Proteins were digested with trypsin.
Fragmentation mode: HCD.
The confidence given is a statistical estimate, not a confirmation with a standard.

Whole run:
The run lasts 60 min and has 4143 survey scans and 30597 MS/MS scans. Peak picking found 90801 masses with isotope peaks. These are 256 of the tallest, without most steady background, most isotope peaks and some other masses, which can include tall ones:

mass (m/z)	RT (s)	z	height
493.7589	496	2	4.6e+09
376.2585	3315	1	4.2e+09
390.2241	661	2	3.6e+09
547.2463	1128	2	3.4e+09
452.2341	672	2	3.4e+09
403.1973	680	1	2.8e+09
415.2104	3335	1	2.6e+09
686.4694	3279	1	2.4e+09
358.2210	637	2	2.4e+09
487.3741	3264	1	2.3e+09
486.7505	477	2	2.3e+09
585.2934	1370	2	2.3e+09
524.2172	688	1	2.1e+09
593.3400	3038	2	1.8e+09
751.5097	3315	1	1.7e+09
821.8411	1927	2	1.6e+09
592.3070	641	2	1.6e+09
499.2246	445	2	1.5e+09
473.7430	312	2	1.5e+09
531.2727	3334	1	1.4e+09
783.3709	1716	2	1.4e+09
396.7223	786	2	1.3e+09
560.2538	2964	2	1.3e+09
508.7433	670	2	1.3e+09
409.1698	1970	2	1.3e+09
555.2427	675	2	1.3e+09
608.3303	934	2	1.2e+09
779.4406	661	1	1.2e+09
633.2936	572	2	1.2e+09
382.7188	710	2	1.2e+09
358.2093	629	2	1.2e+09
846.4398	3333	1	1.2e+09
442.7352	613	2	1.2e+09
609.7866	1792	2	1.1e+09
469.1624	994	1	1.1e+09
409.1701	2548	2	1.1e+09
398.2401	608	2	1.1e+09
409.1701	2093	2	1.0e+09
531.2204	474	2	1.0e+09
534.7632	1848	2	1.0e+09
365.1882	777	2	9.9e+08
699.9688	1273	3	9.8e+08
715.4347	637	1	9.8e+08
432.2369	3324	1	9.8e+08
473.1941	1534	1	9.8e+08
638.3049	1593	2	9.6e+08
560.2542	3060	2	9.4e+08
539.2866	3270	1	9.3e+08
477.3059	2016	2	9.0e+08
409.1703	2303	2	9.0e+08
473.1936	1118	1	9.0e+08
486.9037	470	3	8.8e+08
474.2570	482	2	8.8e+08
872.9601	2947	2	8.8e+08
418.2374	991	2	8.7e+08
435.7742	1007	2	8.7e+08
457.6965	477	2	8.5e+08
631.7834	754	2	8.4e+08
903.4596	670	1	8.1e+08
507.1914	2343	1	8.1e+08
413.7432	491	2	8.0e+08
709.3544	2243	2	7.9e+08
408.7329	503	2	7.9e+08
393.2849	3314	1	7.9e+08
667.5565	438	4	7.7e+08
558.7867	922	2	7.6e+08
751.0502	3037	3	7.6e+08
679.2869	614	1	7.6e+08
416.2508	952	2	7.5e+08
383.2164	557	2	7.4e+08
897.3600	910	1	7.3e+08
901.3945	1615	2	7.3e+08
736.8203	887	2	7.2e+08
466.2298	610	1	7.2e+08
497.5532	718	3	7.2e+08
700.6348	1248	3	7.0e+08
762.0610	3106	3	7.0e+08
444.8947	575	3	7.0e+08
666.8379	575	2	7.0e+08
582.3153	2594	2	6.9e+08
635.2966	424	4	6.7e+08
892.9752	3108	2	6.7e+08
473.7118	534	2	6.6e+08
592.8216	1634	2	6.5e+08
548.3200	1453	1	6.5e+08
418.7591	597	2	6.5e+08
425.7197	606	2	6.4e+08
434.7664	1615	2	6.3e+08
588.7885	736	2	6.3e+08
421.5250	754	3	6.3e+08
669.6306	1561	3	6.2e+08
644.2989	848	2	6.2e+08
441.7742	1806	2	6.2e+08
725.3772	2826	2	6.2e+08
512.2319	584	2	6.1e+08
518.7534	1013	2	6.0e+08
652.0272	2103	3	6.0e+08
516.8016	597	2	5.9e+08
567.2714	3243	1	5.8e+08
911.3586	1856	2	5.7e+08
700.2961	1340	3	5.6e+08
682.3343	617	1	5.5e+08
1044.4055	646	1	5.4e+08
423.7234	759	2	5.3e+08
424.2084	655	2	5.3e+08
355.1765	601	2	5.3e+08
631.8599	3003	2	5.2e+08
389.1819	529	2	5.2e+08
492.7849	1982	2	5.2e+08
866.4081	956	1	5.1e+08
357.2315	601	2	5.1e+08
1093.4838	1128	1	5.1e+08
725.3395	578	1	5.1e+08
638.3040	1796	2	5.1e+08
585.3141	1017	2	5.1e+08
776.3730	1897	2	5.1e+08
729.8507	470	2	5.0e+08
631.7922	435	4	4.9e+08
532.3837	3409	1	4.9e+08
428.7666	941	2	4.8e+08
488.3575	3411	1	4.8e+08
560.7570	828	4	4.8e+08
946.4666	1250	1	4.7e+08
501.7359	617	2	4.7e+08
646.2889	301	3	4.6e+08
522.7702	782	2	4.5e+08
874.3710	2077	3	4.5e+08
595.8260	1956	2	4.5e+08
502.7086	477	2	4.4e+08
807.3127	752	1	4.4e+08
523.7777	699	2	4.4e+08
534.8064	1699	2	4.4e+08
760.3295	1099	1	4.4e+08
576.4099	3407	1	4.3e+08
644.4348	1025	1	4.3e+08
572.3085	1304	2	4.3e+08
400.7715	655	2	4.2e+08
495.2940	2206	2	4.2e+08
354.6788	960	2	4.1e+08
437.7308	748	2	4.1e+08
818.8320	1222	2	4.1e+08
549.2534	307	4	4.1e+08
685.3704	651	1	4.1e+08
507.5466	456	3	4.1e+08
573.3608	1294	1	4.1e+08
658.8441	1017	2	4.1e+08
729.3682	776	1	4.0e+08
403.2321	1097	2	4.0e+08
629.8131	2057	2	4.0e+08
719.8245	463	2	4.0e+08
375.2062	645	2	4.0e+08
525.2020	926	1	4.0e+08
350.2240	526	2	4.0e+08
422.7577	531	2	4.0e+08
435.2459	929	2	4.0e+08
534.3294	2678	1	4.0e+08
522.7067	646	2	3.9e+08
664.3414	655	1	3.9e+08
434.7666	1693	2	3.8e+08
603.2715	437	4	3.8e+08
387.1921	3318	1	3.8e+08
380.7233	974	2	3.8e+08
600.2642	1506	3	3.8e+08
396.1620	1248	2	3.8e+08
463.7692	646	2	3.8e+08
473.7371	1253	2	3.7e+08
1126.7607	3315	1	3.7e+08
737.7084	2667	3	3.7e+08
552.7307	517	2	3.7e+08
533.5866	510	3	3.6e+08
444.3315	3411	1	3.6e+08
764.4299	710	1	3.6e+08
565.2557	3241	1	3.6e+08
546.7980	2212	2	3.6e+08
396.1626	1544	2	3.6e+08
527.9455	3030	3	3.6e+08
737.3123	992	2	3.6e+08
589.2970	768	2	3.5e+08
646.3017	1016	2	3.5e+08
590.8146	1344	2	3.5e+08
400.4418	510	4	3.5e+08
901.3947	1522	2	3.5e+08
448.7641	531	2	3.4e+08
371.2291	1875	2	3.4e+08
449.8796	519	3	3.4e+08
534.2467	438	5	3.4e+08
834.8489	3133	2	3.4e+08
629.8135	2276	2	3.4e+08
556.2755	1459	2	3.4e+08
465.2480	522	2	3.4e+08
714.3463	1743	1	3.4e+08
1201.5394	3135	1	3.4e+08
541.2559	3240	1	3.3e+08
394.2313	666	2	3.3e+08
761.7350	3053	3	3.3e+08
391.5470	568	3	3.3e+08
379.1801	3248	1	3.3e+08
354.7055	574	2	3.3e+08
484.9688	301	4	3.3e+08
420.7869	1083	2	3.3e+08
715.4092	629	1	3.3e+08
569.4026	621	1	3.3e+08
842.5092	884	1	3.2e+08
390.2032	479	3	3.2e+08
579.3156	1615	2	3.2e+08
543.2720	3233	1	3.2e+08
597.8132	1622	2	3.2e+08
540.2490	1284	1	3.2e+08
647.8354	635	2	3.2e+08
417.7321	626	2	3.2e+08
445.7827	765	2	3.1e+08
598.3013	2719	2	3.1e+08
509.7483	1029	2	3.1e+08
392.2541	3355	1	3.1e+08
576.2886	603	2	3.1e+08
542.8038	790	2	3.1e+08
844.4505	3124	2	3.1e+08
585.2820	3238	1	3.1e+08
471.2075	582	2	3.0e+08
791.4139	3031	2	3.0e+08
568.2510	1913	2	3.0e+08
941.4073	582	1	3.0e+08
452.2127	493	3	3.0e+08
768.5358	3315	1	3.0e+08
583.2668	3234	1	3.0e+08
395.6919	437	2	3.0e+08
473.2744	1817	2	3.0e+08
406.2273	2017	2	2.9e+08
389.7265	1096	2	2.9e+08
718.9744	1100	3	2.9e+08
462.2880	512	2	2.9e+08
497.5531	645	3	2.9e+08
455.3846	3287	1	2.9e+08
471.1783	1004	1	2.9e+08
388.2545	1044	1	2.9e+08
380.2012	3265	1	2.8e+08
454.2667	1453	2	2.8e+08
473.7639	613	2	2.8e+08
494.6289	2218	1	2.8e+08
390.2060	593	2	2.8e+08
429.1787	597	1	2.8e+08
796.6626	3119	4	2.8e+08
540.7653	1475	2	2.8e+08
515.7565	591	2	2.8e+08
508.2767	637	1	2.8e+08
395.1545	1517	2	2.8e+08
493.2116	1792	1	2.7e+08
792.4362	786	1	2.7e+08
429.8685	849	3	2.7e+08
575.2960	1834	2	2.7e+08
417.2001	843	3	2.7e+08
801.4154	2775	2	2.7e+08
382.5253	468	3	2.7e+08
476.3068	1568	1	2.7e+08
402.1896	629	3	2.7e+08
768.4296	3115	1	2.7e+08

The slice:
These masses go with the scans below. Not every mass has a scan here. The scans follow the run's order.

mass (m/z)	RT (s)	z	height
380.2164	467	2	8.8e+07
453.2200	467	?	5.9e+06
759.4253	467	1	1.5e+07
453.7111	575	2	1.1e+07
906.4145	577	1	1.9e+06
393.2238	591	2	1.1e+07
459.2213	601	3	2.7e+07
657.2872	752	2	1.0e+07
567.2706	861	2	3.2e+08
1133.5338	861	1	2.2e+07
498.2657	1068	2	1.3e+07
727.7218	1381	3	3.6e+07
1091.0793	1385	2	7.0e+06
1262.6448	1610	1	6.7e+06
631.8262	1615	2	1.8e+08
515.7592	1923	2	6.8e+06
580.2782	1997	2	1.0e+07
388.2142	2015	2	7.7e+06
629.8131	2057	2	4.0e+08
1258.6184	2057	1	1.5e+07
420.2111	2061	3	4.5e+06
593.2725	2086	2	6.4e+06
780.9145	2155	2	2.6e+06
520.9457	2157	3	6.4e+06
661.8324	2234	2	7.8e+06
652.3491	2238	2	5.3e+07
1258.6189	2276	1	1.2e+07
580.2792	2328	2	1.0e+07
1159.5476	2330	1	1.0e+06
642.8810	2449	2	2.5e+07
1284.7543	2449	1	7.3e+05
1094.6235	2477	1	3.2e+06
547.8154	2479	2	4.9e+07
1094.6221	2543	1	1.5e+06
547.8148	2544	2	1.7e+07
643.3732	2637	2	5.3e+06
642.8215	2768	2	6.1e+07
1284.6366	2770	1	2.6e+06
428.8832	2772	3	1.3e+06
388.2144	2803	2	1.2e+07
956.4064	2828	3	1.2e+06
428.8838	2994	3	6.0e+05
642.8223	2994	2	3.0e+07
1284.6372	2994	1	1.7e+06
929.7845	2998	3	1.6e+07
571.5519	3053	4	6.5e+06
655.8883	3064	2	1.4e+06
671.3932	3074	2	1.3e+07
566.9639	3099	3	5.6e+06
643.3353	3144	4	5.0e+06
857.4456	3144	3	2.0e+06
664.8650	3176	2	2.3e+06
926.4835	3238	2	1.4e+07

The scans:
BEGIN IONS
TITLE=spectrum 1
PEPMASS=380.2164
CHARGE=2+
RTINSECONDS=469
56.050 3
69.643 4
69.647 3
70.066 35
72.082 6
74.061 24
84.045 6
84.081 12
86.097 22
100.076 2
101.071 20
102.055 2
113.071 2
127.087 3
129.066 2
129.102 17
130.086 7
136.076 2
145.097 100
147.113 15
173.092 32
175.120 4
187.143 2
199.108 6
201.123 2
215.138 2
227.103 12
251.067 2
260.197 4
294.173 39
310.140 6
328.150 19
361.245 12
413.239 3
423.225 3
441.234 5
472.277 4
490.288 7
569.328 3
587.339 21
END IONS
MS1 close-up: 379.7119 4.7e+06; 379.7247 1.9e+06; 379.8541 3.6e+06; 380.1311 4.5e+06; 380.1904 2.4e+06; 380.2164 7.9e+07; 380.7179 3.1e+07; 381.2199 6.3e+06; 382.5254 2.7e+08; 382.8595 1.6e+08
Peptide call: TAPETLK [99%]
Annotated peaks: immonium P = 70.066; a_1 = 74.061; immonium E-H2O = 84.045; immonium K-NH3 = 84.081; immonium L/I = 86.097; immonium E = 102.055; y_1-H2O = 129.102; y_1-NH3 = 130.086; a_2 = 145.097; y_1 = 147.113; b_2 = 173.092; int(TL-CO) = 187.143; int(PE-CO) = 199.108; int(TL) = 215.138; int(PE) = 227.103; y_2 = 260.197; y_5++ = 294.173; int(PET-H2O) = 310.140; int(PET) = 328.150; y_3 = 361.245; int(PETL) = 441.234; y_4-H2O = 472.277; y_4 = 490.288; y_5-H2O = 569.328; y_5 = 587.339

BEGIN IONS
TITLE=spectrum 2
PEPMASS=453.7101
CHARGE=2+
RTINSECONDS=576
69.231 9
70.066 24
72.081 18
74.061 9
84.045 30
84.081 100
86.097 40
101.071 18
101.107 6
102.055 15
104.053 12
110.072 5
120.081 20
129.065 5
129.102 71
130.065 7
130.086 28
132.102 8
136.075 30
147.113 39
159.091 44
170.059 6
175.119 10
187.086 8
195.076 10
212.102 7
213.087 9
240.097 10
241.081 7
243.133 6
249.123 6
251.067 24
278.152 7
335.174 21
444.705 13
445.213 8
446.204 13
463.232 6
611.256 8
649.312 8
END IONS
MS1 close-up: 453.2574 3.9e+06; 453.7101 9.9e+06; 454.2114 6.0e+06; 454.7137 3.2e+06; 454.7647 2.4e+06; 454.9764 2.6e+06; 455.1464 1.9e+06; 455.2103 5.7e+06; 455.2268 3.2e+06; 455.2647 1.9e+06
Peptide call: QEWQGMK [99%]
Annotated peaks: immonium E-H2O = 84.045; immonium K-NH3 = 84.081; a_1 = 101.071; immonium K = 101.107; immonium E = 102.055; immonium M = 104.053; y_1-H2O = 129.102; y_1-NH3 = 130.086; y_1 = 147.113; immonium W = 159.091; b_2-H2O = 240.097; b_2-NH3 = 241.081; y_2 = 278.152; y_3 = 335.174; precursor-H2O++ = 444.705; y_4-NH3 = 446.204; y_4 = 463.232; b_5-H2O = 611.256; y_5 = 649.312

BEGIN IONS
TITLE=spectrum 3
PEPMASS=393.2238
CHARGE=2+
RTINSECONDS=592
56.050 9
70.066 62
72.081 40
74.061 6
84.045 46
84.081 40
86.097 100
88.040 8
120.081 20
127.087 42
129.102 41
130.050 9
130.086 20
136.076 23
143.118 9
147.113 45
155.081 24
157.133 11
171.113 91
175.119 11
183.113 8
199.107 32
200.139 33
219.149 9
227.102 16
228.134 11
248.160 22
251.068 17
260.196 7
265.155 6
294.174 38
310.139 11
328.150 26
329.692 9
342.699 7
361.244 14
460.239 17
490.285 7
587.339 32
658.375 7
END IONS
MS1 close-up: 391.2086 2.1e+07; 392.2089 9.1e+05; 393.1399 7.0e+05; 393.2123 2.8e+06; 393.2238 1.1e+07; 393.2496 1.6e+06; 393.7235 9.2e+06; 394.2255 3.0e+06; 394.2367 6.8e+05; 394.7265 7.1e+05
Against scan 1, this peptide measures about 26.01 Da heavier. Recurring here: scan 1's y_1, y_2, y_3, y_4, y_5 and y_5++. Moved by the same mass: scan 1's b_2 to 199.107.
Peptide call: [+26.0157]-TAPETLK [85%]
Annotated peaks: immonium P = 70.066; immonium T = 74.061; immonium E-H2O = 84.045; immonium K-NH3 = 84.081; immonium L/I = 86.097; y_1-H2O = 129.102; y_1-NH3 = 130.086; y_1 = 147.113; a_2 = 171.113; b_2 = 199.107; int(PE) = 227.102; y_2 = 260.196; y_5++ = 294.174; int(PET-H2O) = 310.139; int(PET) = 328.150; y_6++ = 329.692; y_3 = 361.244; y_4 = 490.285; y_5 = 587.339; y_6 = 658.375

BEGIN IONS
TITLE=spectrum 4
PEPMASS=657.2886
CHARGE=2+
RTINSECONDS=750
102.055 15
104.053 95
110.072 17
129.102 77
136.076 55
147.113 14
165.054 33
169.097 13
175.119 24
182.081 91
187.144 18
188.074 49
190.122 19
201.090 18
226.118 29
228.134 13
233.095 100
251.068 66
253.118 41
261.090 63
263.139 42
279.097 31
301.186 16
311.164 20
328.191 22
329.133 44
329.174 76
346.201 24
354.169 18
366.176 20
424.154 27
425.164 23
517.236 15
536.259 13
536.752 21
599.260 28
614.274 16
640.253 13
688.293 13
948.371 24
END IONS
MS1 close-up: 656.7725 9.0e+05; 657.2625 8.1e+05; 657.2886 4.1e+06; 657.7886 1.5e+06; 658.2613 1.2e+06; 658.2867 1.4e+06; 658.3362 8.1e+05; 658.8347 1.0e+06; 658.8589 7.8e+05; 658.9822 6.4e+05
Peptide call: MEGDASDKNIAY [75%]
Annotated peaks: immonium E = 102.055; immonium M = 104.053; immonium Y = 136.076; y_1 = 182.081; a_2 = 233.095; y_2 = 253.118; b_2 = 261.090; b_9 = 948.371

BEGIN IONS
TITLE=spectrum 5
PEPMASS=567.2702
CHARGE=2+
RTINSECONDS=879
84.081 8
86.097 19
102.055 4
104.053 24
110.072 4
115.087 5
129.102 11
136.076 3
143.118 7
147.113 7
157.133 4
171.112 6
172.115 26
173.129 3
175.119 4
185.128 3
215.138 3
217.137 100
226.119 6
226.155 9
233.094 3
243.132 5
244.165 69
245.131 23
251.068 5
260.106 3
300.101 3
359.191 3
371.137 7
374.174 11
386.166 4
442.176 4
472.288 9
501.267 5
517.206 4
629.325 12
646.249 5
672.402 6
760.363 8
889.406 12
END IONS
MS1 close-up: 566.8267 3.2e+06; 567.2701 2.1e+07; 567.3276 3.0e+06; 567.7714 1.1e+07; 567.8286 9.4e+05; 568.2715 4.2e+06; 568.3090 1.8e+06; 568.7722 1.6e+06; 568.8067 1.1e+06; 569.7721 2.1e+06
Peptide call: MIEMGAAADPK [99%]
Annotated peaks: immonium K-NH3 = 84.081; immonium L/I = 86.097; immonium E = 102.055; immonium M = 104.053; y_1-H2O = 129.102; y_1 = 147.113; int(IE-CO) = 215.138; a_2 = 217.137; y_2-H2O = 226.155; int(IE) = 243.132; y_2 = 244.165; b_2 = 245.131; int(MGA) = 260.106; y_3 = 359.191; b_3 = 374.174; y_5 = 501.267; y_7 = 629.325; y_8 = 760.363; y_9 = 889.406

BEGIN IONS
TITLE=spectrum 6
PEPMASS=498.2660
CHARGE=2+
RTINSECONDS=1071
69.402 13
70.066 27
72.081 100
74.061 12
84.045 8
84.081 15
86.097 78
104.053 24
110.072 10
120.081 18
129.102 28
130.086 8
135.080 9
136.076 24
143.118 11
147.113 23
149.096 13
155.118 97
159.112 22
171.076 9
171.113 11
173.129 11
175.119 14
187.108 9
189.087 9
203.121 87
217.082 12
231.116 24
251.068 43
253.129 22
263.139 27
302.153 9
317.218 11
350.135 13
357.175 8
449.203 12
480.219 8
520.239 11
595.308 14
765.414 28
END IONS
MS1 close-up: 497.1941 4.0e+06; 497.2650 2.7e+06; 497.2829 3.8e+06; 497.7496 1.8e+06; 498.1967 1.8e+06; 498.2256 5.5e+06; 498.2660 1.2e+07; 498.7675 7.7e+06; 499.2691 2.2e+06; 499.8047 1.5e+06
Peptide call: VMAVYDAVK [95%]
Annotated peaks: immonium V = 72.081; immonium K-NH3 = 84.081; immonium M = 104.053; y_1-H2O = 129.102; y_1-NH3 = 130.086; immonium Y = 136.076; y_1 = 147.113; a_2 = 203.121; b_2 = 231.116; b_3 = 302.153; y_3 = 317.218; int(YDA) = 350.135; int(AVYD) = 449.203; y_5 = 595.308; y_7 = 765.414

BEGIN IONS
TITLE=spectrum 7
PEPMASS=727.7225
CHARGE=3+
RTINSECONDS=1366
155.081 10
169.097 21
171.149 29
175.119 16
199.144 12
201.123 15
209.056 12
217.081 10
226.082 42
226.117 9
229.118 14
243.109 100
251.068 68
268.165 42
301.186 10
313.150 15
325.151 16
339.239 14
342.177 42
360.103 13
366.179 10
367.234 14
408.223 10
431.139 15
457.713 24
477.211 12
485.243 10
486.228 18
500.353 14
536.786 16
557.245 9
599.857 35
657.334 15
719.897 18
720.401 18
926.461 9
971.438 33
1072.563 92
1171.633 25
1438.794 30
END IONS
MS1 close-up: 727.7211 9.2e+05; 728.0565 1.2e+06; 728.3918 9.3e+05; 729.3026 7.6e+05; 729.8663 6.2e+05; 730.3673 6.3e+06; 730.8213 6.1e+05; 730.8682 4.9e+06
Peptide call: NQVATASAPAVVPSGDKIGEAAK [60%]
Annotated peaks: int(AP) = 169.097; int(VV-CO) = 171.149; int(VV) = 199.144; y_2-NH3 = 201.123; b_2-NH3 = 226.082; b_2 = 243.109; int(PAV) = 268.165; b_3-NH3 = 325.151; b_3 = 342.177; int(PAVV) = 367.234; y_11++ = 536.786; y_15++ = 719.897; y_15++ iso1 = 720.401; y_11 = 1072.563; y_12 = 1171.633; y_15 = 1438.794

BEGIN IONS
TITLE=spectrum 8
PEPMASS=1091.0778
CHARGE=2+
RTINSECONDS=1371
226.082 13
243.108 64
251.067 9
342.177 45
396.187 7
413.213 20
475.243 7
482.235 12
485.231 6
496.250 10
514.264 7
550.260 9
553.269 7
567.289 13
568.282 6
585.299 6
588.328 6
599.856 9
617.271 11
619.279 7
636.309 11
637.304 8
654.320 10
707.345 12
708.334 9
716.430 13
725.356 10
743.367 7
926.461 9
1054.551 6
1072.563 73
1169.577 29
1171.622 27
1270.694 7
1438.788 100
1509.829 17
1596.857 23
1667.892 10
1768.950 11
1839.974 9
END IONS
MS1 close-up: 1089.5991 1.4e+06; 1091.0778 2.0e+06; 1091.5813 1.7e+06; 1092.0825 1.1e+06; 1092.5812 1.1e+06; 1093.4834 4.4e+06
Peptide call: NQVATASAPAVVPSGDKIGEAAK [99%]
Annotated peaks: b_2-NH3 = 226.082; b_2 = 243.108; b_3 = 342.177; b_4-NH3 = 396.187; b_4 = 413.213; y_5 = 475.243; int(PSGDK) = 485.231; b_5-H2O = 496.250; b_5 = 514.264; b_6-H2O = 567.289; b_6 = 585.299; y_6 = 588.328; b_7-H2O = 654.320; y_7 = 716.430; b_8-H2O = 725.356; b_8 = 743.367; y_11-H2O = 1054.551; y_11 = 1072.563; y_12 = 1171.622; y_13 = 1270.694; y_15 = 1438.788; y_16 = 1509.829; y_17 = 1596.857; y_18 = 1667.892; y_19 = 1768.950; y_20 = 1839.974

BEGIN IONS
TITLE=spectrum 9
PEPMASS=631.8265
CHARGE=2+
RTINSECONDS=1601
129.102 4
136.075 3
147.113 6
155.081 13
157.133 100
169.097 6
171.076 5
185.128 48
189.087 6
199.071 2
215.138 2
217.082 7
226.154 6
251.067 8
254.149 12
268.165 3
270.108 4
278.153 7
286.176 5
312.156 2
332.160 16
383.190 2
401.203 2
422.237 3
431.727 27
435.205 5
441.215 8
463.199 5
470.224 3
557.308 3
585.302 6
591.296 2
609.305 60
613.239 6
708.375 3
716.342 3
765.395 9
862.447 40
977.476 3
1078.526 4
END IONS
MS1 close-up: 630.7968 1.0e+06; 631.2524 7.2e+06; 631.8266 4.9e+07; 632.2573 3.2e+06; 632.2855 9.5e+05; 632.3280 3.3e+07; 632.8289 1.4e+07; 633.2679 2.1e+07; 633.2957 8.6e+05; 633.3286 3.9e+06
Peptide call: AITDPGVPAYMK [99%]
Annotated peaks: y_1-H2O = 129.102; immonium Y = 136.075; y_1 = 147.113; int(PG) = 155.081; a_2 = 157.133; int(PA) = 169.097; b_2 = 185.128; int(TD-CO) = 189.087; int(TD-H2O) = 199.071; int(IT) = 215.138; int(TD) = 217.082; int(PGV) = 254.149; b_3-H2O = 268.165; int(DPG) = 270.108; y_2 = 278.153; b_3 = 286.176; int(PAY) = 332.160; b_4-H2O = 383.190; b_4 = 401.203; int(PGVPA) = 422.237; y_8++ = 431.727; y_3 = 441.215; int(PAYM) = 463.199; int(PGVPAY) = 585.302; y_5 = 609.305; y_6 = 708.375; y_7 = 765.395; y_8 = 862.447; y_9 = 977.476; y_10 = 1078.526

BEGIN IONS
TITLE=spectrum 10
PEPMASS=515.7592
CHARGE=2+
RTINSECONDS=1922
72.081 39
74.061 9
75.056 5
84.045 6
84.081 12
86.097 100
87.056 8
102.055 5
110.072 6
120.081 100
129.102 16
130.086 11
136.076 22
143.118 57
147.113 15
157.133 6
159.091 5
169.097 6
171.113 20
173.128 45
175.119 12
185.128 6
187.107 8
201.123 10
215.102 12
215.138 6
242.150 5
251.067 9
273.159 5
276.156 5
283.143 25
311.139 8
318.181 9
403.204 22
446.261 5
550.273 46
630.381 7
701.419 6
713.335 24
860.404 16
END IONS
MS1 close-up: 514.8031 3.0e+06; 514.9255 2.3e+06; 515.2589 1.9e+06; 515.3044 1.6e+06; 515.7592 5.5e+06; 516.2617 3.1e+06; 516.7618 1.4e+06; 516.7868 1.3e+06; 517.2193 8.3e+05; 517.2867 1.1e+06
Peptide call: GIFYFGGNR [98%]
Annotated peaks: immonium L/I = 86.097; immonium N = 87.056; immonium F = 120.081; immonium Y = 136.076; a_2 = 143.118; b_2 = 171.113; y_1 = 175.119; int(FY-CO) = 283.143; int(FY) = 311.139; b_3 = 318.181; y_4 = 403.204; y_5 = 550.273; y_6 = 713.335; y_7 = 860.404

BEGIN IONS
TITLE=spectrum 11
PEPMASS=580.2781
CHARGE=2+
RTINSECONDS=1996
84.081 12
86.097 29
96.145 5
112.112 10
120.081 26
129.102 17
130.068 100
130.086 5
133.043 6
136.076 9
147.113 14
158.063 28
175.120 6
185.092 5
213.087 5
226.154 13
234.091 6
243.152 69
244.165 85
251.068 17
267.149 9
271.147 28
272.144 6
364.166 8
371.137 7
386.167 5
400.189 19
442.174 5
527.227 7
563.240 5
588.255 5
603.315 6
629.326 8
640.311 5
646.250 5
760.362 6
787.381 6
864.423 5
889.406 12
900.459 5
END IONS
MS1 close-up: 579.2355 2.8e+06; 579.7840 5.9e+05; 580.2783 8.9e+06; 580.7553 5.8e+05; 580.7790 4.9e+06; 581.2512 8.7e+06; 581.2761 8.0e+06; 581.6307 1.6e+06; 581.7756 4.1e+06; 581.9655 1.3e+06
Against scan 5, the neutral mass is about 26.02 Da heavier. Shared peaks include scan 5's y_1, y_2, y_7, y_8 and y_9. Moved by the same mass: scan 5's b_2 to 271.147, b_3 to 400.189.
Peptide call: [+26.0157]-MIEMGAAADPK [90%]
Annotated peaks: immonium K-NH3 = 84.081; immonium L/I = 86.097; y_1-H2O = 129.102; a_1 = 130.068; y_1-NH3 = 130.086; y_1 = 147.113; b_1 = 158.063; int(DP-CO) = 185.092; int(DP) = 213.087; y_2-H2O = 226.154; a_2 = 243.152; y_2 = 244.165; b_2 = 271.147; b_3 = 400.189; b_5 = 588.255; y_7 = 629.326; y_8 = 760.362; y_9 = 889.406

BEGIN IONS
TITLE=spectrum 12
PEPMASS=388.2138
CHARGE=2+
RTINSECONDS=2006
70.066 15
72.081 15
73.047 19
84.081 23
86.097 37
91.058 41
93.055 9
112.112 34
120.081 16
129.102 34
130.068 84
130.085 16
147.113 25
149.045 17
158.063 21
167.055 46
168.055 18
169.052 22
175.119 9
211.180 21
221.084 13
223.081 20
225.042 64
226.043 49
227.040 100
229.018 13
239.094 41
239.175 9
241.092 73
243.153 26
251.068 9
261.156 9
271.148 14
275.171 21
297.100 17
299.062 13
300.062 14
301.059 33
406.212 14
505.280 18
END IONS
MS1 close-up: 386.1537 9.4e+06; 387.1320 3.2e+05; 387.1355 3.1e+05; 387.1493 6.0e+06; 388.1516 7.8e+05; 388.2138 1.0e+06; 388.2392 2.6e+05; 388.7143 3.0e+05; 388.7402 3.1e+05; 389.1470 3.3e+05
Peptide call: [+26.0157]-MIVMGAK [75%]
Annotated peaks: immonium V = 72.081; immonium K-NH3 = 84.081; immonium L/I = 86.097; y_1-H2O = 129.102; a_1 = 130.068; y_1-NH3 = 130.085; y_1 = 147.113; b_1 = 158.063; a_2 = 243.153; b_2 = 271.148; y_3 = 275.171; y_4 = 406.212; y_5 = 505.280

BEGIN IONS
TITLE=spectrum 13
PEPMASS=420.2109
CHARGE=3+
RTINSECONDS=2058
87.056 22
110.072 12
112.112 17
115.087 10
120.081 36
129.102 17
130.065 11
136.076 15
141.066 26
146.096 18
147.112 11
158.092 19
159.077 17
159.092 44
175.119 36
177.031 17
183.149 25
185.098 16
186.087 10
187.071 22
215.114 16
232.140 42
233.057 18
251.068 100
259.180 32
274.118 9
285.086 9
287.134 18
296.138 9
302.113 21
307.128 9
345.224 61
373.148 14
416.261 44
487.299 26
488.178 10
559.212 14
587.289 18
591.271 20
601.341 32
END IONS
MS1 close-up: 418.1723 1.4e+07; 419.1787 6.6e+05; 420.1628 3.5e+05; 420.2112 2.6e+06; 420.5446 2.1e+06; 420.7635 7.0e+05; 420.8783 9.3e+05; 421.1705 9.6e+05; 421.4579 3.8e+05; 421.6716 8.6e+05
Peptide call: ADWDAVNAAIGR [99%]
Annotated peaks: immonium N = 87.056; y_1-NH3 = 158.092; a_2 = 159.077; immonium W = 159.092; y_1 = 175.119; int(NA) = 186.087; b_2 = 187.071; y_2-NH3 = 215.114; y_2 = 232.140; int(DW-CO) = 274.118; int(DW) = 302.113; y_3 = 345.224; b_3 = 373.148; y_4 = 416.261; y_5 = 487.299; b_4 = 488.178; b_5 = 559.212; y_6 = 601.341

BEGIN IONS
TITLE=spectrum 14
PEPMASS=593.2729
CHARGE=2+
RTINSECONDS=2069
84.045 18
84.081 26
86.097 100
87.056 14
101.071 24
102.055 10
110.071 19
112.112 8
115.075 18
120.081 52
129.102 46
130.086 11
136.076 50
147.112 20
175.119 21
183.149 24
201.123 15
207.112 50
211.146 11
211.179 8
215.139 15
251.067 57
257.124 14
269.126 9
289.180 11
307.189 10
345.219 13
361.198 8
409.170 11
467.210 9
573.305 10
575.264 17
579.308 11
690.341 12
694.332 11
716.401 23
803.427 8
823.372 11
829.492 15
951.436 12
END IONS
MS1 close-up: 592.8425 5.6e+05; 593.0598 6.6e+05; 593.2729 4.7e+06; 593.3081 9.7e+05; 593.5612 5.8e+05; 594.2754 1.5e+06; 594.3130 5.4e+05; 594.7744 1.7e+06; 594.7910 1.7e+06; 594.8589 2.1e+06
Peptide call: SFQEDAFWR [90%]
Annotated peaks: immonium E-H2O = 84.045; immonium Q = 101.071; immonium E = 102.055; immonium F = 120.081; y_1 = 175.119; a_2 = 207.112; y_2 = 361.198; y_7-H2O++ = 467.210; y_4 = 579.308; y_5 = 694.332; y_6 = 823.372; y_7 = 951.436

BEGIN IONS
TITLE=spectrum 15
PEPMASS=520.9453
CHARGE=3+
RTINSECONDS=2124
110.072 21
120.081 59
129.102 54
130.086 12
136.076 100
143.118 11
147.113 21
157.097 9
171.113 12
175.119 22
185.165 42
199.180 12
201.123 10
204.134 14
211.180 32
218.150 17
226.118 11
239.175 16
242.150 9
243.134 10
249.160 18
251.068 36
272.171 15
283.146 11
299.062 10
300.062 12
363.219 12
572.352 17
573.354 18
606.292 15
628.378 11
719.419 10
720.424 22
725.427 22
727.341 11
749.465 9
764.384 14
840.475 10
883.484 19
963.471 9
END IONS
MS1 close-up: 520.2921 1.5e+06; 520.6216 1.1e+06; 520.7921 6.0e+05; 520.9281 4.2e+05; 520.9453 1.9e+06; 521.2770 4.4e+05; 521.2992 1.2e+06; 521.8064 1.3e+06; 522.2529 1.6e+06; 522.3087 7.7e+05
Peptide call: VIGASGIHVGTMSFGK [90%]
Annotated peaks: immonium H = 110.072; immonium F = 120.081; y_1-H2O = 129.102; y_1-NH3 = 130.086; y_1 = 147.113; a_2 = 185.165; y_2 = 204.134; int(IGA) = 242.150; y_7 = 727.341; y_9 = 963.471

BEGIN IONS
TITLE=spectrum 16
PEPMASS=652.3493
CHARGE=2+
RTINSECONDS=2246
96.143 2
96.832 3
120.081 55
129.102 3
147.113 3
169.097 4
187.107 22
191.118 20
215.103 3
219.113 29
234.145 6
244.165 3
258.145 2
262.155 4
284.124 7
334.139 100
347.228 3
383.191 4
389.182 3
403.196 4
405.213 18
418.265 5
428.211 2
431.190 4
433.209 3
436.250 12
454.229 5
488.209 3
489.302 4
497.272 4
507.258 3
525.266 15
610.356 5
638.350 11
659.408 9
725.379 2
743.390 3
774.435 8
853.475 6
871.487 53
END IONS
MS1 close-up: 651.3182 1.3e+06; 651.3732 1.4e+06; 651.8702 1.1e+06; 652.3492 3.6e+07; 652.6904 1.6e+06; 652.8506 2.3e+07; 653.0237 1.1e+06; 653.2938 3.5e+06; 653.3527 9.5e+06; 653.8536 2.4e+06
Peptide call: FADVPN[+0.9840]GLAAISK [70%]; FADVPN[+0.9840]GLAALSK [30%]
Annotated peaks (best match): immonium F = 120.081; y_1-H2O = 129.102; y_1 = 147.113; int(DV-CO) = 187.107; a_2 = 191.118; int(DV) = 215.103; b_2 = 219.113; y_2 = 234.145; b_3 = 334.139; y_3 = 347.228; int(ADVP) = 383.191; a_4 = 405.213; y_4 = 418.265; b_4 = 433.209; y_9++ = 436.250; int(PN[+0.9840]GLA) = 454.229; y_5 = 489.302; int(PN[+0.9840]GLAA) = 525.266; y_7 = 659.408; y_8 = 774.435; y_9-H2O = 853.475; y_9 = 871.487

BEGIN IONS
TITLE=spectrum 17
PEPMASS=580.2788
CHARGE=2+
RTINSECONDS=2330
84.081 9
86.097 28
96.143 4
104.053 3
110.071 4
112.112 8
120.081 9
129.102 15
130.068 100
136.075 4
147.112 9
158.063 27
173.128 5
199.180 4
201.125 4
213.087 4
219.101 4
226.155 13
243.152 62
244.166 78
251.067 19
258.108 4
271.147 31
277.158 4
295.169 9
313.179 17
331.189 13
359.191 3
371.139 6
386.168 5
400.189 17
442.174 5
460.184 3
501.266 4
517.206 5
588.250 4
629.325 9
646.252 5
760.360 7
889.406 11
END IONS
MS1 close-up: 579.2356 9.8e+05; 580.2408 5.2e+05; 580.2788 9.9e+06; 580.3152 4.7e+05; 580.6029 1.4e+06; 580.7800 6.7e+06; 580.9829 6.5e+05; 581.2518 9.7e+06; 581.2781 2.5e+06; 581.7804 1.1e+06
The same precursor as scan 11, but 6 min later. Recurring here: scan 11's b_2, b_3, b_5, y_1, y_2, y_7, y_8 and y_9.
Peptide call: [+26.0157]-MIEMGAAADPK [90%]
Annotated peaks: immonium K-NH3 = 84.081; immonium L/I = 86.097; immonium M = 104.053; y_1-H2O = 129.102; a_1 = 130.068; y_1 = 147.112; b_1 = 158.063; int(DP) = 213.087; y_2-H2O = 226.155; a_2 = 243.152; y_2 = 244.166; int(AAD) = 258.108; b_2 = 271.147; y_3 = 359.191; b_3 = 400.189; y_5 = 501.266; b_5 = 588.250; y_7 = 629.325; y_8 = 760.360; y_9 = 889.406

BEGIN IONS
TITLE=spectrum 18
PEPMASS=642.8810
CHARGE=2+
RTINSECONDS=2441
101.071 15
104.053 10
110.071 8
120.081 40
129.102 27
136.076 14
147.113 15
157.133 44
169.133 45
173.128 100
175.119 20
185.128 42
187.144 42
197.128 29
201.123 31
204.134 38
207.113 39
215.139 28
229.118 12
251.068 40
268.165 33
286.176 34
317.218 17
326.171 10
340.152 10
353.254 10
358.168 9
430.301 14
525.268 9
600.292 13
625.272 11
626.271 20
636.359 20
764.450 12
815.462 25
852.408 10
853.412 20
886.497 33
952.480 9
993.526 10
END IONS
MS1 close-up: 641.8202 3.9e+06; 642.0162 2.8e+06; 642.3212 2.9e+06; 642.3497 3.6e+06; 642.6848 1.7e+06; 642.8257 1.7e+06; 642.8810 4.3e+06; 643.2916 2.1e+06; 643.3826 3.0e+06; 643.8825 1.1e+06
Peptide call: ALTLAGNDVLIGK [99%]
Annotated peaks: y_1-H2O = 129.102; y_1 = 147.113; a_2 = 157.133; b_2 = 185.128; y_2 = 204.134; b_3-H2O = 268.165; b_3 = 286.176; y_3 = 317.218; y_4 = 430.301; y_8 = 815.462; y_9 = 886.497

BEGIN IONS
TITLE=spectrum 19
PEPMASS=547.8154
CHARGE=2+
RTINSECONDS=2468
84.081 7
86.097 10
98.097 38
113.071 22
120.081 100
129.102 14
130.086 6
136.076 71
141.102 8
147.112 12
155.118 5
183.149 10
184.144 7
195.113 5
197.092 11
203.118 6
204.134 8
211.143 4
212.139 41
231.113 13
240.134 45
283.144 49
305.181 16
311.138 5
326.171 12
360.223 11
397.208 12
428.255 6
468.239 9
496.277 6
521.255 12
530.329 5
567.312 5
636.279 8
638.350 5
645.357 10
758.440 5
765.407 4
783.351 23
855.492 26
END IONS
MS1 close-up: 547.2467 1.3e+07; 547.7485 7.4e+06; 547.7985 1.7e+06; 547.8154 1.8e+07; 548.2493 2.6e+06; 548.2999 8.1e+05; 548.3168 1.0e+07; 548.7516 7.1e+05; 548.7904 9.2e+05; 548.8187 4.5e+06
Peptide call: [+26.0157]-VNPLDAVAAAK [85%]
Annotated peaks: immonium K-NH3 = 84.081; immonium L/I = 86.097; a_1 = 98.097; y_1-H2O = 129.102; y_1-NH3 = 130.086; y_1 = 147.112; a_2 = 212.139; b_2 = 240.134; int(PLD) = 326.171; y_4 = 360.223; int(PLDA) = 397.208; int(PLDAV) = 496.277; y_6 = 530.329; int(PLDAVA) = 567.312; y_7 = 645.357; y_8 = 758.440; y_9 = 855.492

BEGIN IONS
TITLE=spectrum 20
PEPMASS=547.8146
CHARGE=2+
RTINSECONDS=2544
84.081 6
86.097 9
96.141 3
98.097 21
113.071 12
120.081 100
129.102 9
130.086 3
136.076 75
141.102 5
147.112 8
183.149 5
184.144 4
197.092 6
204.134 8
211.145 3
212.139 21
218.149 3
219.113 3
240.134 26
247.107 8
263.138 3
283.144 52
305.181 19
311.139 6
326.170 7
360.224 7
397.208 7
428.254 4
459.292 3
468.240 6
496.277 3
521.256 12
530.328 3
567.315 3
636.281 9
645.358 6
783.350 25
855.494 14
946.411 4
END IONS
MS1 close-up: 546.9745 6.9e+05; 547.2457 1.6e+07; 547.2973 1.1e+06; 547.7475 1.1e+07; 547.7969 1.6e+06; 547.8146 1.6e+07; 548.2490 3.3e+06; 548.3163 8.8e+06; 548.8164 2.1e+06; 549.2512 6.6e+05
The same precursor as scan 19. Recurring here: that scan's b_2, y_1, y_4, y_6, y_7 and y_9.
Peptide call: [+26.0157]-VNPLDAVAAAK [90%]
Annotated peaks: immonium K-NH3 = 84.081; immonium L/I = 86.097; a_1 = 98.097; y_1-H2O = 129.102; y_1-NH3 = 130.086; y_1 = 147.112; a_2 = 212.139; y_2 = 218.149; b_2 = 240.134; int(PLD) = 326.170; y_4 = 360.224; int(PLDA) = 397.208; y_9++ = 428.254; y_5 = 459.292; int(PLDAV) = 496.277; y_6 = 530.328; int(PLDAVA) = 567.315; y_7 = 645.358; y_9 = 855.494

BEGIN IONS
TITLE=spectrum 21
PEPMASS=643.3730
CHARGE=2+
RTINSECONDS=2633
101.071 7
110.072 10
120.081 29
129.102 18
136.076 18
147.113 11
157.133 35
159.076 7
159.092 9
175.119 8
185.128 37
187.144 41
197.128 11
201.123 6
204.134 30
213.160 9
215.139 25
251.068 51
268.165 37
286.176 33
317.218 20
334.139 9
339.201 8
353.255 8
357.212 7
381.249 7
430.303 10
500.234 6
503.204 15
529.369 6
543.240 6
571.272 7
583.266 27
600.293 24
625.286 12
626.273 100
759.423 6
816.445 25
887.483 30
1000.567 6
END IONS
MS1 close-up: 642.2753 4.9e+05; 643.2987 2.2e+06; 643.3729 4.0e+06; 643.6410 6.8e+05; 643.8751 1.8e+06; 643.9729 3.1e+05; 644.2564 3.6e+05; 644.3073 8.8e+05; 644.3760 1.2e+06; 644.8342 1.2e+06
Compared with scan 18, the neutral mass is about 0.98 Da heavier. Recurring here: that scan's b_2, b_3, y_1, y_2, y_3 and y_4. Shifted by that mass: that scan's y_8 to 816.445, y_9 to 887.483.
Peptide call: ALTLAGN[+0.9840]DVLIGK [95%]
Annotated peaks: y_1-H2O = 129.102; y_1 = 147.113; a_2 = 157.133; b_2 = 185.128; y_2 = 204.134; b_3-H2O = 268.165; b_3 = 286.176; y_3 = 317.218; b_4-H2O = 381.249; y_4 = 430.303; y_5 = 529.369; y_7 = 759.423; y_8 = 816.445; y_9 = 887.483; y_10 = 1000.567

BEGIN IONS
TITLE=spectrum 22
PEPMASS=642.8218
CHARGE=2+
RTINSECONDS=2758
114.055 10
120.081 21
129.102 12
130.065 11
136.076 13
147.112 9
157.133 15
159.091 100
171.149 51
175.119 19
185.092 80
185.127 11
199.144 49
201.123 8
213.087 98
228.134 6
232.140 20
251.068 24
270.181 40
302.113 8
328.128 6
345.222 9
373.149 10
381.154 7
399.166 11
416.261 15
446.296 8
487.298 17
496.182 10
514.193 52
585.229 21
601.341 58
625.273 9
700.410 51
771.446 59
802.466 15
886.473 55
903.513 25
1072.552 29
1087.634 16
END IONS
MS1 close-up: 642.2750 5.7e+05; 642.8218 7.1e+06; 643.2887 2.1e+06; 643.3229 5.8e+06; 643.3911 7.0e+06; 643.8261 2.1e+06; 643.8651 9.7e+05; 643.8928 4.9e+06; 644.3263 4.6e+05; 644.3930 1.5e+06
Relative to scan 13, this peptide measures about 26.02 Da heavier. Recurring here: that scan's y_1, y_2, y_3, y_4, y_5 and y_6. Shifted by that mass: that scan's b_2 to 213.087, b_3 to 399.166, b_4 to 514.193, b_5 to 585.229.
Peptide call: [+26.0157]-ADWDAVNAAIGR [85%]
Annotated peaks: int(AI-CO) = 157.133; immonium W = 159.091; y_1 = 175.119; a_2 = 185.092; int(AI) = 185.127; b_2 = 213.087; y_2 = 232.140; int(DW) = 302.113; y_3 = 345.222; int(WDA) = 373.149; b_3-H2O = 381.154; b_3 = 399.166; y_4 = 416.261; y_5 = 487.298; b_4-H2O = 496.182; b_4 = 514.193; b_5 = 585.229; y_6 = 601.341; y_7 = 700.410; y_8 = 771.446; y_9 = 886.473; y_10 = 1072.552

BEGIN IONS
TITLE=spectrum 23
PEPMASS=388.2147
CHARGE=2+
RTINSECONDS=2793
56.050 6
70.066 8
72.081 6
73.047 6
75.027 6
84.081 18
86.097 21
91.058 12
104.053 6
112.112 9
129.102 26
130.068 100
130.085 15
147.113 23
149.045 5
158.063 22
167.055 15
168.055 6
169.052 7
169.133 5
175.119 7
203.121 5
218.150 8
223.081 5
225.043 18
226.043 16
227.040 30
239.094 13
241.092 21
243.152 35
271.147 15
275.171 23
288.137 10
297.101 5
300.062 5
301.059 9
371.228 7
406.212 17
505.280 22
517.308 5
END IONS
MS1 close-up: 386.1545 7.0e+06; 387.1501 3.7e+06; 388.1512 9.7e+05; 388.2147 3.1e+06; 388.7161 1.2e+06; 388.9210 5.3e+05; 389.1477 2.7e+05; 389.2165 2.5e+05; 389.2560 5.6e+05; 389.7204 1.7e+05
Peptide call: [+26.0157]-MIVMGAK [85%]
Annotated peaks: immonium V = 72.081; immonium K-NH3 = 84.081; immonium L/I = 86.097; immonium M = 104.053; y_1-H2O = 129.102; a_1 = 130.068; y_1-NH3 = 130.085; y_1 = 147.113; b_1 = 158.063; y_2 = 218.150; a_2 = 243.152; b_2 = 271.147; y_3 = 275.171; int(VMG) = 288.137; y_4 = 406.212; y_5 = 505.280

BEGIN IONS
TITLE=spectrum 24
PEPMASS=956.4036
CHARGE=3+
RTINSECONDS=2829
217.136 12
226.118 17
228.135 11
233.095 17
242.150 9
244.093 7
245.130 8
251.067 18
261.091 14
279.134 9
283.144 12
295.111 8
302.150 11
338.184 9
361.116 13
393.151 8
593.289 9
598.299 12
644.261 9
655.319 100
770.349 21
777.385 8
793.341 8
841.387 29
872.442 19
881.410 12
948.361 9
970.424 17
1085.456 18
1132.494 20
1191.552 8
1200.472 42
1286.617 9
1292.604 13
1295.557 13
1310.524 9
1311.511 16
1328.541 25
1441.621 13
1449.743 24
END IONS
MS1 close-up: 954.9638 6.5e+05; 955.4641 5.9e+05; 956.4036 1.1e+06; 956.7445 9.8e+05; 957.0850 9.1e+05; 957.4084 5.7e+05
Peptide call: MEGDASDKNIAYMLQDDEADGPYYR [90%]
Annotated peaks: int(ML-CO) = 217.136; int(NI) = 228.135; a_2 = 233.095; int(LQ) = 242.150; int(QD) = 244.093; int(ML) = 245.130; b_2 = 261.091; int(YM) = 295.111; y_2 = 338.184; y_4 = 598.299; y_5 = 655.319; y_6 = 770.349; y_7 = 841.387; b_9 = 948.361; y_8 = 970.424; y_9 = 1085.456; b_11 = 1132.494; y_10 = 1200.472; b_12 = 1295.557; y_11-H2O = 1310.524; y_11-NH3 = 1311.511; y_11 = 1328.541; y_12 = 1441.621

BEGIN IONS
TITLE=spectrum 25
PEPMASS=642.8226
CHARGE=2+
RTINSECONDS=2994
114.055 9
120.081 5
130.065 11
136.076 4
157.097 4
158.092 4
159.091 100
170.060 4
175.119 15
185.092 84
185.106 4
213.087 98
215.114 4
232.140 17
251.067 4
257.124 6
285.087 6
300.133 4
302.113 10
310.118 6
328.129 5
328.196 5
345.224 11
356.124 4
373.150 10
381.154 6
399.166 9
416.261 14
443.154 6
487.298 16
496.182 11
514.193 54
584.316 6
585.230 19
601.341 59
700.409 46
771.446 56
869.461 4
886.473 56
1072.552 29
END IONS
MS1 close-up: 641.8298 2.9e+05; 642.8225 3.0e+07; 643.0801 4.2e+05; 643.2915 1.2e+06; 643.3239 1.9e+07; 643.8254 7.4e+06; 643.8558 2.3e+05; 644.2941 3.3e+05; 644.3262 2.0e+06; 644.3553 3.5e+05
Same precursor as scan 22, but 4 min later. The peaks in common include scan 22's y_3, y_4, y_5, y_6, y_7, y_8, y_9 and y_10.
Peptide call: [+26.0157]-ADWDAVNAAIGR [85%]
Annotated peaks: y_1-NH3 = 158.092; immonium W = 159.091; y_1 = 175.119; a_2 = 185.092; b_2 = 213.087; y_2-NH3 = 215.114; y_2 = 232.140; int(NAA) = 257.124; int(DW) = 302.113; y_3-NH3 = 328.196; y_3 = 345.224; int(WDA) = 373.150; b_3-H2O = 381.154; b_3 = 399.166; y_4 = 416.261; y_5 = 487.298; b_4-H2O = 496.182; b_4 = 514.193; y_6-NH3 = 584.316; b_5 = 585.230; y_6 = 601.341; y_7 = 700.409; y_8 = 771.446; y_9 = 886.473; y_10 = 1072.552

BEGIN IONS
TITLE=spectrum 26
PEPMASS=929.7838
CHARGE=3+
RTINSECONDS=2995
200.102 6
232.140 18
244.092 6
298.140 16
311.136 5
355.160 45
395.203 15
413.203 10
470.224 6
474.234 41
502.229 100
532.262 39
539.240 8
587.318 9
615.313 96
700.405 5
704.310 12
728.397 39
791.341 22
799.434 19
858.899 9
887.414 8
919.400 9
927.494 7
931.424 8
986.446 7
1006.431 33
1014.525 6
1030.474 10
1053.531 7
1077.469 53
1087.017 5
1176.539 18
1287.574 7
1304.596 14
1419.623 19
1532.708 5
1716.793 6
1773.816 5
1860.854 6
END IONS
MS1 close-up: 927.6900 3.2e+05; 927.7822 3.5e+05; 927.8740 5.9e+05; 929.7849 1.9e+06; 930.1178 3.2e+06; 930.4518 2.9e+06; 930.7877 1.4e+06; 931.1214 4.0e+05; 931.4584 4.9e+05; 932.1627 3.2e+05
Peptide call: DALQESGLLWQEYEAQ[+0.9840]M[+15.9949]KEAFRK [20%]; DALQESGLLWQ[+0.9840]EYEAQM[+15.9949]KEAFRK [20%]; KLSGNLEGPQGWTDMTAPPC[+57.0215]GEGKEK [20%]; DALQESGLLWQEYEAQM[+15.9949]KEAFRK selected as M+1 [5%]
Annotated peaks (best match): b_5-H2O = 539.240; b_9 = 927.494; b_15-NH3 = 1716.793; y_14 = 1860.854

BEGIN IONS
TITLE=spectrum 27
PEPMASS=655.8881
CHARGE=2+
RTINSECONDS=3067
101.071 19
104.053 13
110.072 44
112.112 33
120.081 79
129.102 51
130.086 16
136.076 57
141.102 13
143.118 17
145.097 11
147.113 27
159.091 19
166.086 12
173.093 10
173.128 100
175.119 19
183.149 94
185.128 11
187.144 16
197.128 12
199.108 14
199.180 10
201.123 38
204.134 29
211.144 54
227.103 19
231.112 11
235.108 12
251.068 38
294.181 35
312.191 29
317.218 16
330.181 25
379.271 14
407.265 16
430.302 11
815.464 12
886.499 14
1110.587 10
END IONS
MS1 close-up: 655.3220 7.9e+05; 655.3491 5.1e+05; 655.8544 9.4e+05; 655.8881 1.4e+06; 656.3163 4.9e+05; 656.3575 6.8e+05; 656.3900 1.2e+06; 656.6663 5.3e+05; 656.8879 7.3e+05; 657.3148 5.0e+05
Relative to scan 18, the neutral mass is about 26.01 Da heavier. Shared peaks include scan 18's y_1, y_2, y_3, y_4, y_8 and y_9. Moved by the same mass: that scan's b_2 to 211.144, b_3 to 312.191.
Peptide call: [+26.0157]-ALTLAGNDVLIGK [85%]
Annotated peaks: y_1-H2O = 129.102; y_1-NH3 = 130.086; y_1 = 147.113; a_2 = 183.149; y_2 = 204.134; b_2 = 211.144; b_3-H2O = 294.181; b_3 = 312.191; y_3 = 317.218; b_4-H2O = 407.265; y_4 = 430.302; y_8 = 815.464; y_9 = 886.499

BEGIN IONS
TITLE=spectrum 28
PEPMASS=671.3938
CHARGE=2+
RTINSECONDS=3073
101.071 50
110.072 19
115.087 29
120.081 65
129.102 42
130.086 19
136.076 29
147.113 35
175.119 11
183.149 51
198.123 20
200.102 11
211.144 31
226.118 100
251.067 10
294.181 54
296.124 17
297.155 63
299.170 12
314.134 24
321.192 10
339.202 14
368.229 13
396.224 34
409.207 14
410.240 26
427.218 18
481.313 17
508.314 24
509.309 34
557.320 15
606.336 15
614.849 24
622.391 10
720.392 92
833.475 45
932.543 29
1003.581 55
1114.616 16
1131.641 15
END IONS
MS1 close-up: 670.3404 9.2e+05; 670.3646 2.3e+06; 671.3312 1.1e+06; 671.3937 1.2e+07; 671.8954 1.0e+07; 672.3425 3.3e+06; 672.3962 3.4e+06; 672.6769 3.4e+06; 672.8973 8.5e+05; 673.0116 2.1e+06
Peptide call: no confident match

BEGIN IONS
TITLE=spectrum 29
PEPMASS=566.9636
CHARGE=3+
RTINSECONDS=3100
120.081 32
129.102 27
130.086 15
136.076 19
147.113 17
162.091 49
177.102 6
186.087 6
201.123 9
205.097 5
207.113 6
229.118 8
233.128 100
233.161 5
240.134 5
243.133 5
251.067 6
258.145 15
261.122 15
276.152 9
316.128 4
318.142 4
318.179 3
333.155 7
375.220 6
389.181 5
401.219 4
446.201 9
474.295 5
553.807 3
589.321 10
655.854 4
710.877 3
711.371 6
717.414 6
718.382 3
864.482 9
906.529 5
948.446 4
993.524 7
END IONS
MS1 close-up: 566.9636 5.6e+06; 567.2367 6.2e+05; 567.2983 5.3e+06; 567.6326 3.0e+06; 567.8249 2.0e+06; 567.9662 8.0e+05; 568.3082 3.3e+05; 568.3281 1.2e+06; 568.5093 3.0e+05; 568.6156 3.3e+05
Peptide call: [+26.0157]-AYQGFLEFKDVVEK [85%]
Annotated peaks: immonium F = 120.081; y_1-H2O = 129.102; y_1-NH3 = 130.086; immonium Y = 136.076; y_1 = 147.113; int(GF-CO) = 177.102; int(QG) = 186.087; int(VE-CO) = 201.123; int(GF) = 205.097; int(VE) = 229.118; a_2 = 233.128; int(LE) = 243.133; y_2-H2O = 258.145; b_2 = 261.122; y_2 = 276.152; int(GFL) = 318.179; int(QGF) = 333.155; y_3 = 375.220; b_3 = 389.181; b_4 = 446.201; y_4 = 474.295; y_9++ = 553.807; y_5 = 589.321; y_11++ = 655.854; y_12-H2O++ = 710.877; y_12-NH3++ = 711.371; y_6 = 717.414; y_7 = 864.482; y_8 = 993.524

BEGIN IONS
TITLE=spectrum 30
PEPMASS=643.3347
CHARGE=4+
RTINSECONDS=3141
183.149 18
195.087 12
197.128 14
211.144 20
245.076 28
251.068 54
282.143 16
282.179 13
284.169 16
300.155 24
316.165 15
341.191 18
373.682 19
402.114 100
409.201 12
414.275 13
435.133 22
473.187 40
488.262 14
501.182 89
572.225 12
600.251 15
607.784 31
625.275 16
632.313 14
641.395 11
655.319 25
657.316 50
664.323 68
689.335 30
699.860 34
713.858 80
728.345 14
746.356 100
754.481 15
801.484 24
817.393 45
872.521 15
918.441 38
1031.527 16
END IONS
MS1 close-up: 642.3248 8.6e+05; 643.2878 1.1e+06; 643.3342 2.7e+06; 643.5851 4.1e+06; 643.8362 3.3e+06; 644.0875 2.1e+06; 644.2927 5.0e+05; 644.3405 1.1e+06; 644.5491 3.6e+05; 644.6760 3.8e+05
Peptide call: LPAFFENLGHSNVILTAGGGSFGHK [99%]
Annotated peaks: a_2 = 183.149; int(GH) = 195.087; b_2 = 211.144; b_3 = 282.179; y_2 = 284.169; int(PAF) = 316.165; y_3 = 341.191; y_8++ = 373.682; y_9++ = 409.201; y_4 = 488.262; y_6 = 632.313; b_12-H2O++ = 655.319; b_12++ = 664.323; y_7 = 689.335; b_13++ = 713.858; y_8-H2O = 728.345; y_8 = 746.356; y_9 = 817.393; y_10 = 918.441; y_11 = 1031.527

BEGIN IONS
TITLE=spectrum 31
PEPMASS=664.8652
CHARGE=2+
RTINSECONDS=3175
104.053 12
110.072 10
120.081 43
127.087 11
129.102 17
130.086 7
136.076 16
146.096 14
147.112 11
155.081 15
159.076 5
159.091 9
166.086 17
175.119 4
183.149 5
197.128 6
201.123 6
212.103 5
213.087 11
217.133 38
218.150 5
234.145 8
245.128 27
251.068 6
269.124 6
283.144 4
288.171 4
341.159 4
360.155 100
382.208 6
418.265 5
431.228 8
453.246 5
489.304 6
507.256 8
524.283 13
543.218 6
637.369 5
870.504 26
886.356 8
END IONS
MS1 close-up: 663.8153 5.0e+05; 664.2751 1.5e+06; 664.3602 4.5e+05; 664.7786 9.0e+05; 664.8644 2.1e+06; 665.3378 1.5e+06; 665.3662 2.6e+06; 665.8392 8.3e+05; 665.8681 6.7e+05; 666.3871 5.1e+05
Peptide call: [+26.0157]-FADVPNGLAAISK [60%]; [+26.0157]-FADVPNGLAALSK [25%]
Annotated peaks (best match): immonium F = 120.081; y_1-H2O = 129.102; y_1-NH3 = 130.086; a_1 = 146.096; y_1 = 147.112; int(VP) = 197.128; int(IS) = 201.123; int(PN) = 212.103; a_2 = 217.133; y_2 = 234.145; b_2 = 245.128; int(PNG) = 269.124; b_3 = 360.155; int(PNGL) = 382.208; y_4 = 418.265; int(PNGLA) = 453.246; y_5 = 489.304; int(PNGLAA) = 524.283; y_9 = 870.504

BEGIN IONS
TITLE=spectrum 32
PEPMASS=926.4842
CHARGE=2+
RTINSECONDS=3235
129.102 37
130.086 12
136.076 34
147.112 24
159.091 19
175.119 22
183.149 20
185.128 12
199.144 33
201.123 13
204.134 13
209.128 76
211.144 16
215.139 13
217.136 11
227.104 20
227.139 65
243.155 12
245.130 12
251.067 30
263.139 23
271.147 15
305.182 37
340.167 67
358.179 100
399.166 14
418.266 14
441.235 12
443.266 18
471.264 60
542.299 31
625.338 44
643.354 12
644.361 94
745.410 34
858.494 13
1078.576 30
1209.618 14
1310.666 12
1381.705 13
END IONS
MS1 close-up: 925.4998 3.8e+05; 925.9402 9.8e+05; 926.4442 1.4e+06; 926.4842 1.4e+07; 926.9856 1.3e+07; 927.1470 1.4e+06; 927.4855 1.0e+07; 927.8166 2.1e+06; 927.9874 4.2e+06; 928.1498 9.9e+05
Peptide call: [+26.0157]-ISMLATMGYITPEITGK [90%]
Annotated peaks: y_1-H2O = 129.102; y_1-NH3 = 130.086; immonium Y = 136.076; y_1 = 147.112; int(LA) = 185.128; a_2 = 199.144; y_2 = 204.134; b_2-H2O = 209.128; int(IT) = 215.139; int(ML-CO) = 217.136; int(PE) = 227.104; b_2 = 227.139; int(ML) = 245.130; y_3 = 305.182; b_3-H2O = 340.167; b_3 = 358.179; y_4 = 418.266; int(ITPE) = 441.235; a_4 = 443.266; b_4 = 471.264; b_5 = 542.299; b_6-H2O = 625.338; b_6 = 643.354; y_6 = 644.361; y_7 = 745.410; y_8 = 858.494; y_10 = 1078.576; y_11 = 1209.618; y_12 = 1310.666; y_13 = 1381.705

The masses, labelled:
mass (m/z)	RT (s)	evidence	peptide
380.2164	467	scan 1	TAPETLK
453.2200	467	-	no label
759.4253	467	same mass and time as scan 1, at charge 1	TAPETLK
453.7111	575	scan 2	QEWQGMK
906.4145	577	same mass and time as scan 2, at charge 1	QEWQGMK
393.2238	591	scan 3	[+26.0157]-TAPETLK
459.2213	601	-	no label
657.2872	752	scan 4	MEGDASDKNIAY (uncertain)
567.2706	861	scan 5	MIEMGAAADPK
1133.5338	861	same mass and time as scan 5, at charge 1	MIEMGAAADPK
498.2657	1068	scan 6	VMAVYDAVK
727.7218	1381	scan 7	NQVATASAPAVVPSGDKIGEAAK (uncertain)
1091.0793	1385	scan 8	NQVATASAPAVVPSGDKIGEAAK
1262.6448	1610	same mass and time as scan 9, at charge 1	AITDPGVPAYMK
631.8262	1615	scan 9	AITDPGVPAYMK
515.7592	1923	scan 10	GIFYFGGNR
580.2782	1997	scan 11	[+26.0157]-MIEMGAAADPK
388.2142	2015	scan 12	[+26.0157]-MIVMGAK (uncertain)
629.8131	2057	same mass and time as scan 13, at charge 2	ADWDAVNAAIGR
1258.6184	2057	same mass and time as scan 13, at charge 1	ADWDAVNAAIGR
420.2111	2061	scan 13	ADWDAVNAAIGR
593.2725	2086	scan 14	SFQEDAFWR
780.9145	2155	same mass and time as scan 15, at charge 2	VIGASGIHVGTMSFGK
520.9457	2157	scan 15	VIGASGIHVGTMSFGK
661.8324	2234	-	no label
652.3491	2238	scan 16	FADVPN[+0.9840]GLAAISK (I or L uncertain)
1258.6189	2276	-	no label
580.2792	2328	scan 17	[+26.0157]-MIEMGAAADPK
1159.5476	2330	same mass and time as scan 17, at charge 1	[+26.0157]-MIEMGAAADPK
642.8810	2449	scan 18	ALTLAGNDVLIGK
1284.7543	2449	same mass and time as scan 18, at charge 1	ALTLAGNDVLIGK
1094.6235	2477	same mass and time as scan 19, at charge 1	[+26.0157]-VNPLDAVAAAK
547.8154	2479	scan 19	[+26.0157]-VNPLDAVAAAK
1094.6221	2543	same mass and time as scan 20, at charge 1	[+26.0157]-VNPLDAVAAAK
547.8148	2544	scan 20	[+26.0157]-VNPLDAVAAAK
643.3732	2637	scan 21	ALTLAGN[+0.9840]DVLIGK
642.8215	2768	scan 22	[+26.0157]-ADWDAVNAAIGR
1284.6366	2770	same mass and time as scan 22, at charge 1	[+26.0157]-ADWDAVNAAIGR
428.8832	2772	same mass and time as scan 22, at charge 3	[+26.0157]-ADWDAVNAAIGR
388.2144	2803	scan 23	[+26.0157]-MIVMGAK
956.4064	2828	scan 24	MEGDASDKNIAYMLQDDEADGPYYR
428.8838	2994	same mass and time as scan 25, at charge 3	[+26.0157]-ADWDAVNAAIGR
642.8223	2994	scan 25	[+26.0157]-ADWDAVNAAIGR
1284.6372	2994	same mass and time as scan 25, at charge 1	[+26.0157]-ADWDAVNAAIGR
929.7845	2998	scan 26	DALQESGLLWQEYEAQ[+0.9840]M[+15.9949]KEAFRK (only a guess)
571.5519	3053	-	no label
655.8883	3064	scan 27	[+26.0157]-ALTLAGNDVLIGK
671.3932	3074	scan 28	no label
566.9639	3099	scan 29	[+26.0157]-AYQGFLEFKDVVEK
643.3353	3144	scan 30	LPAFFENLGHSNVILTAGGGSFGHK
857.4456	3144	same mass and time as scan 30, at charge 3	LPAFFENLGHSNVILTAGGGSFGHK
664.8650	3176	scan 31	[+26.0157]-FADVPNGLAAISK (I or L uncertain)
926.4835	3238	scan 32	[+26.0157]-ISMLATMGYITPEITGK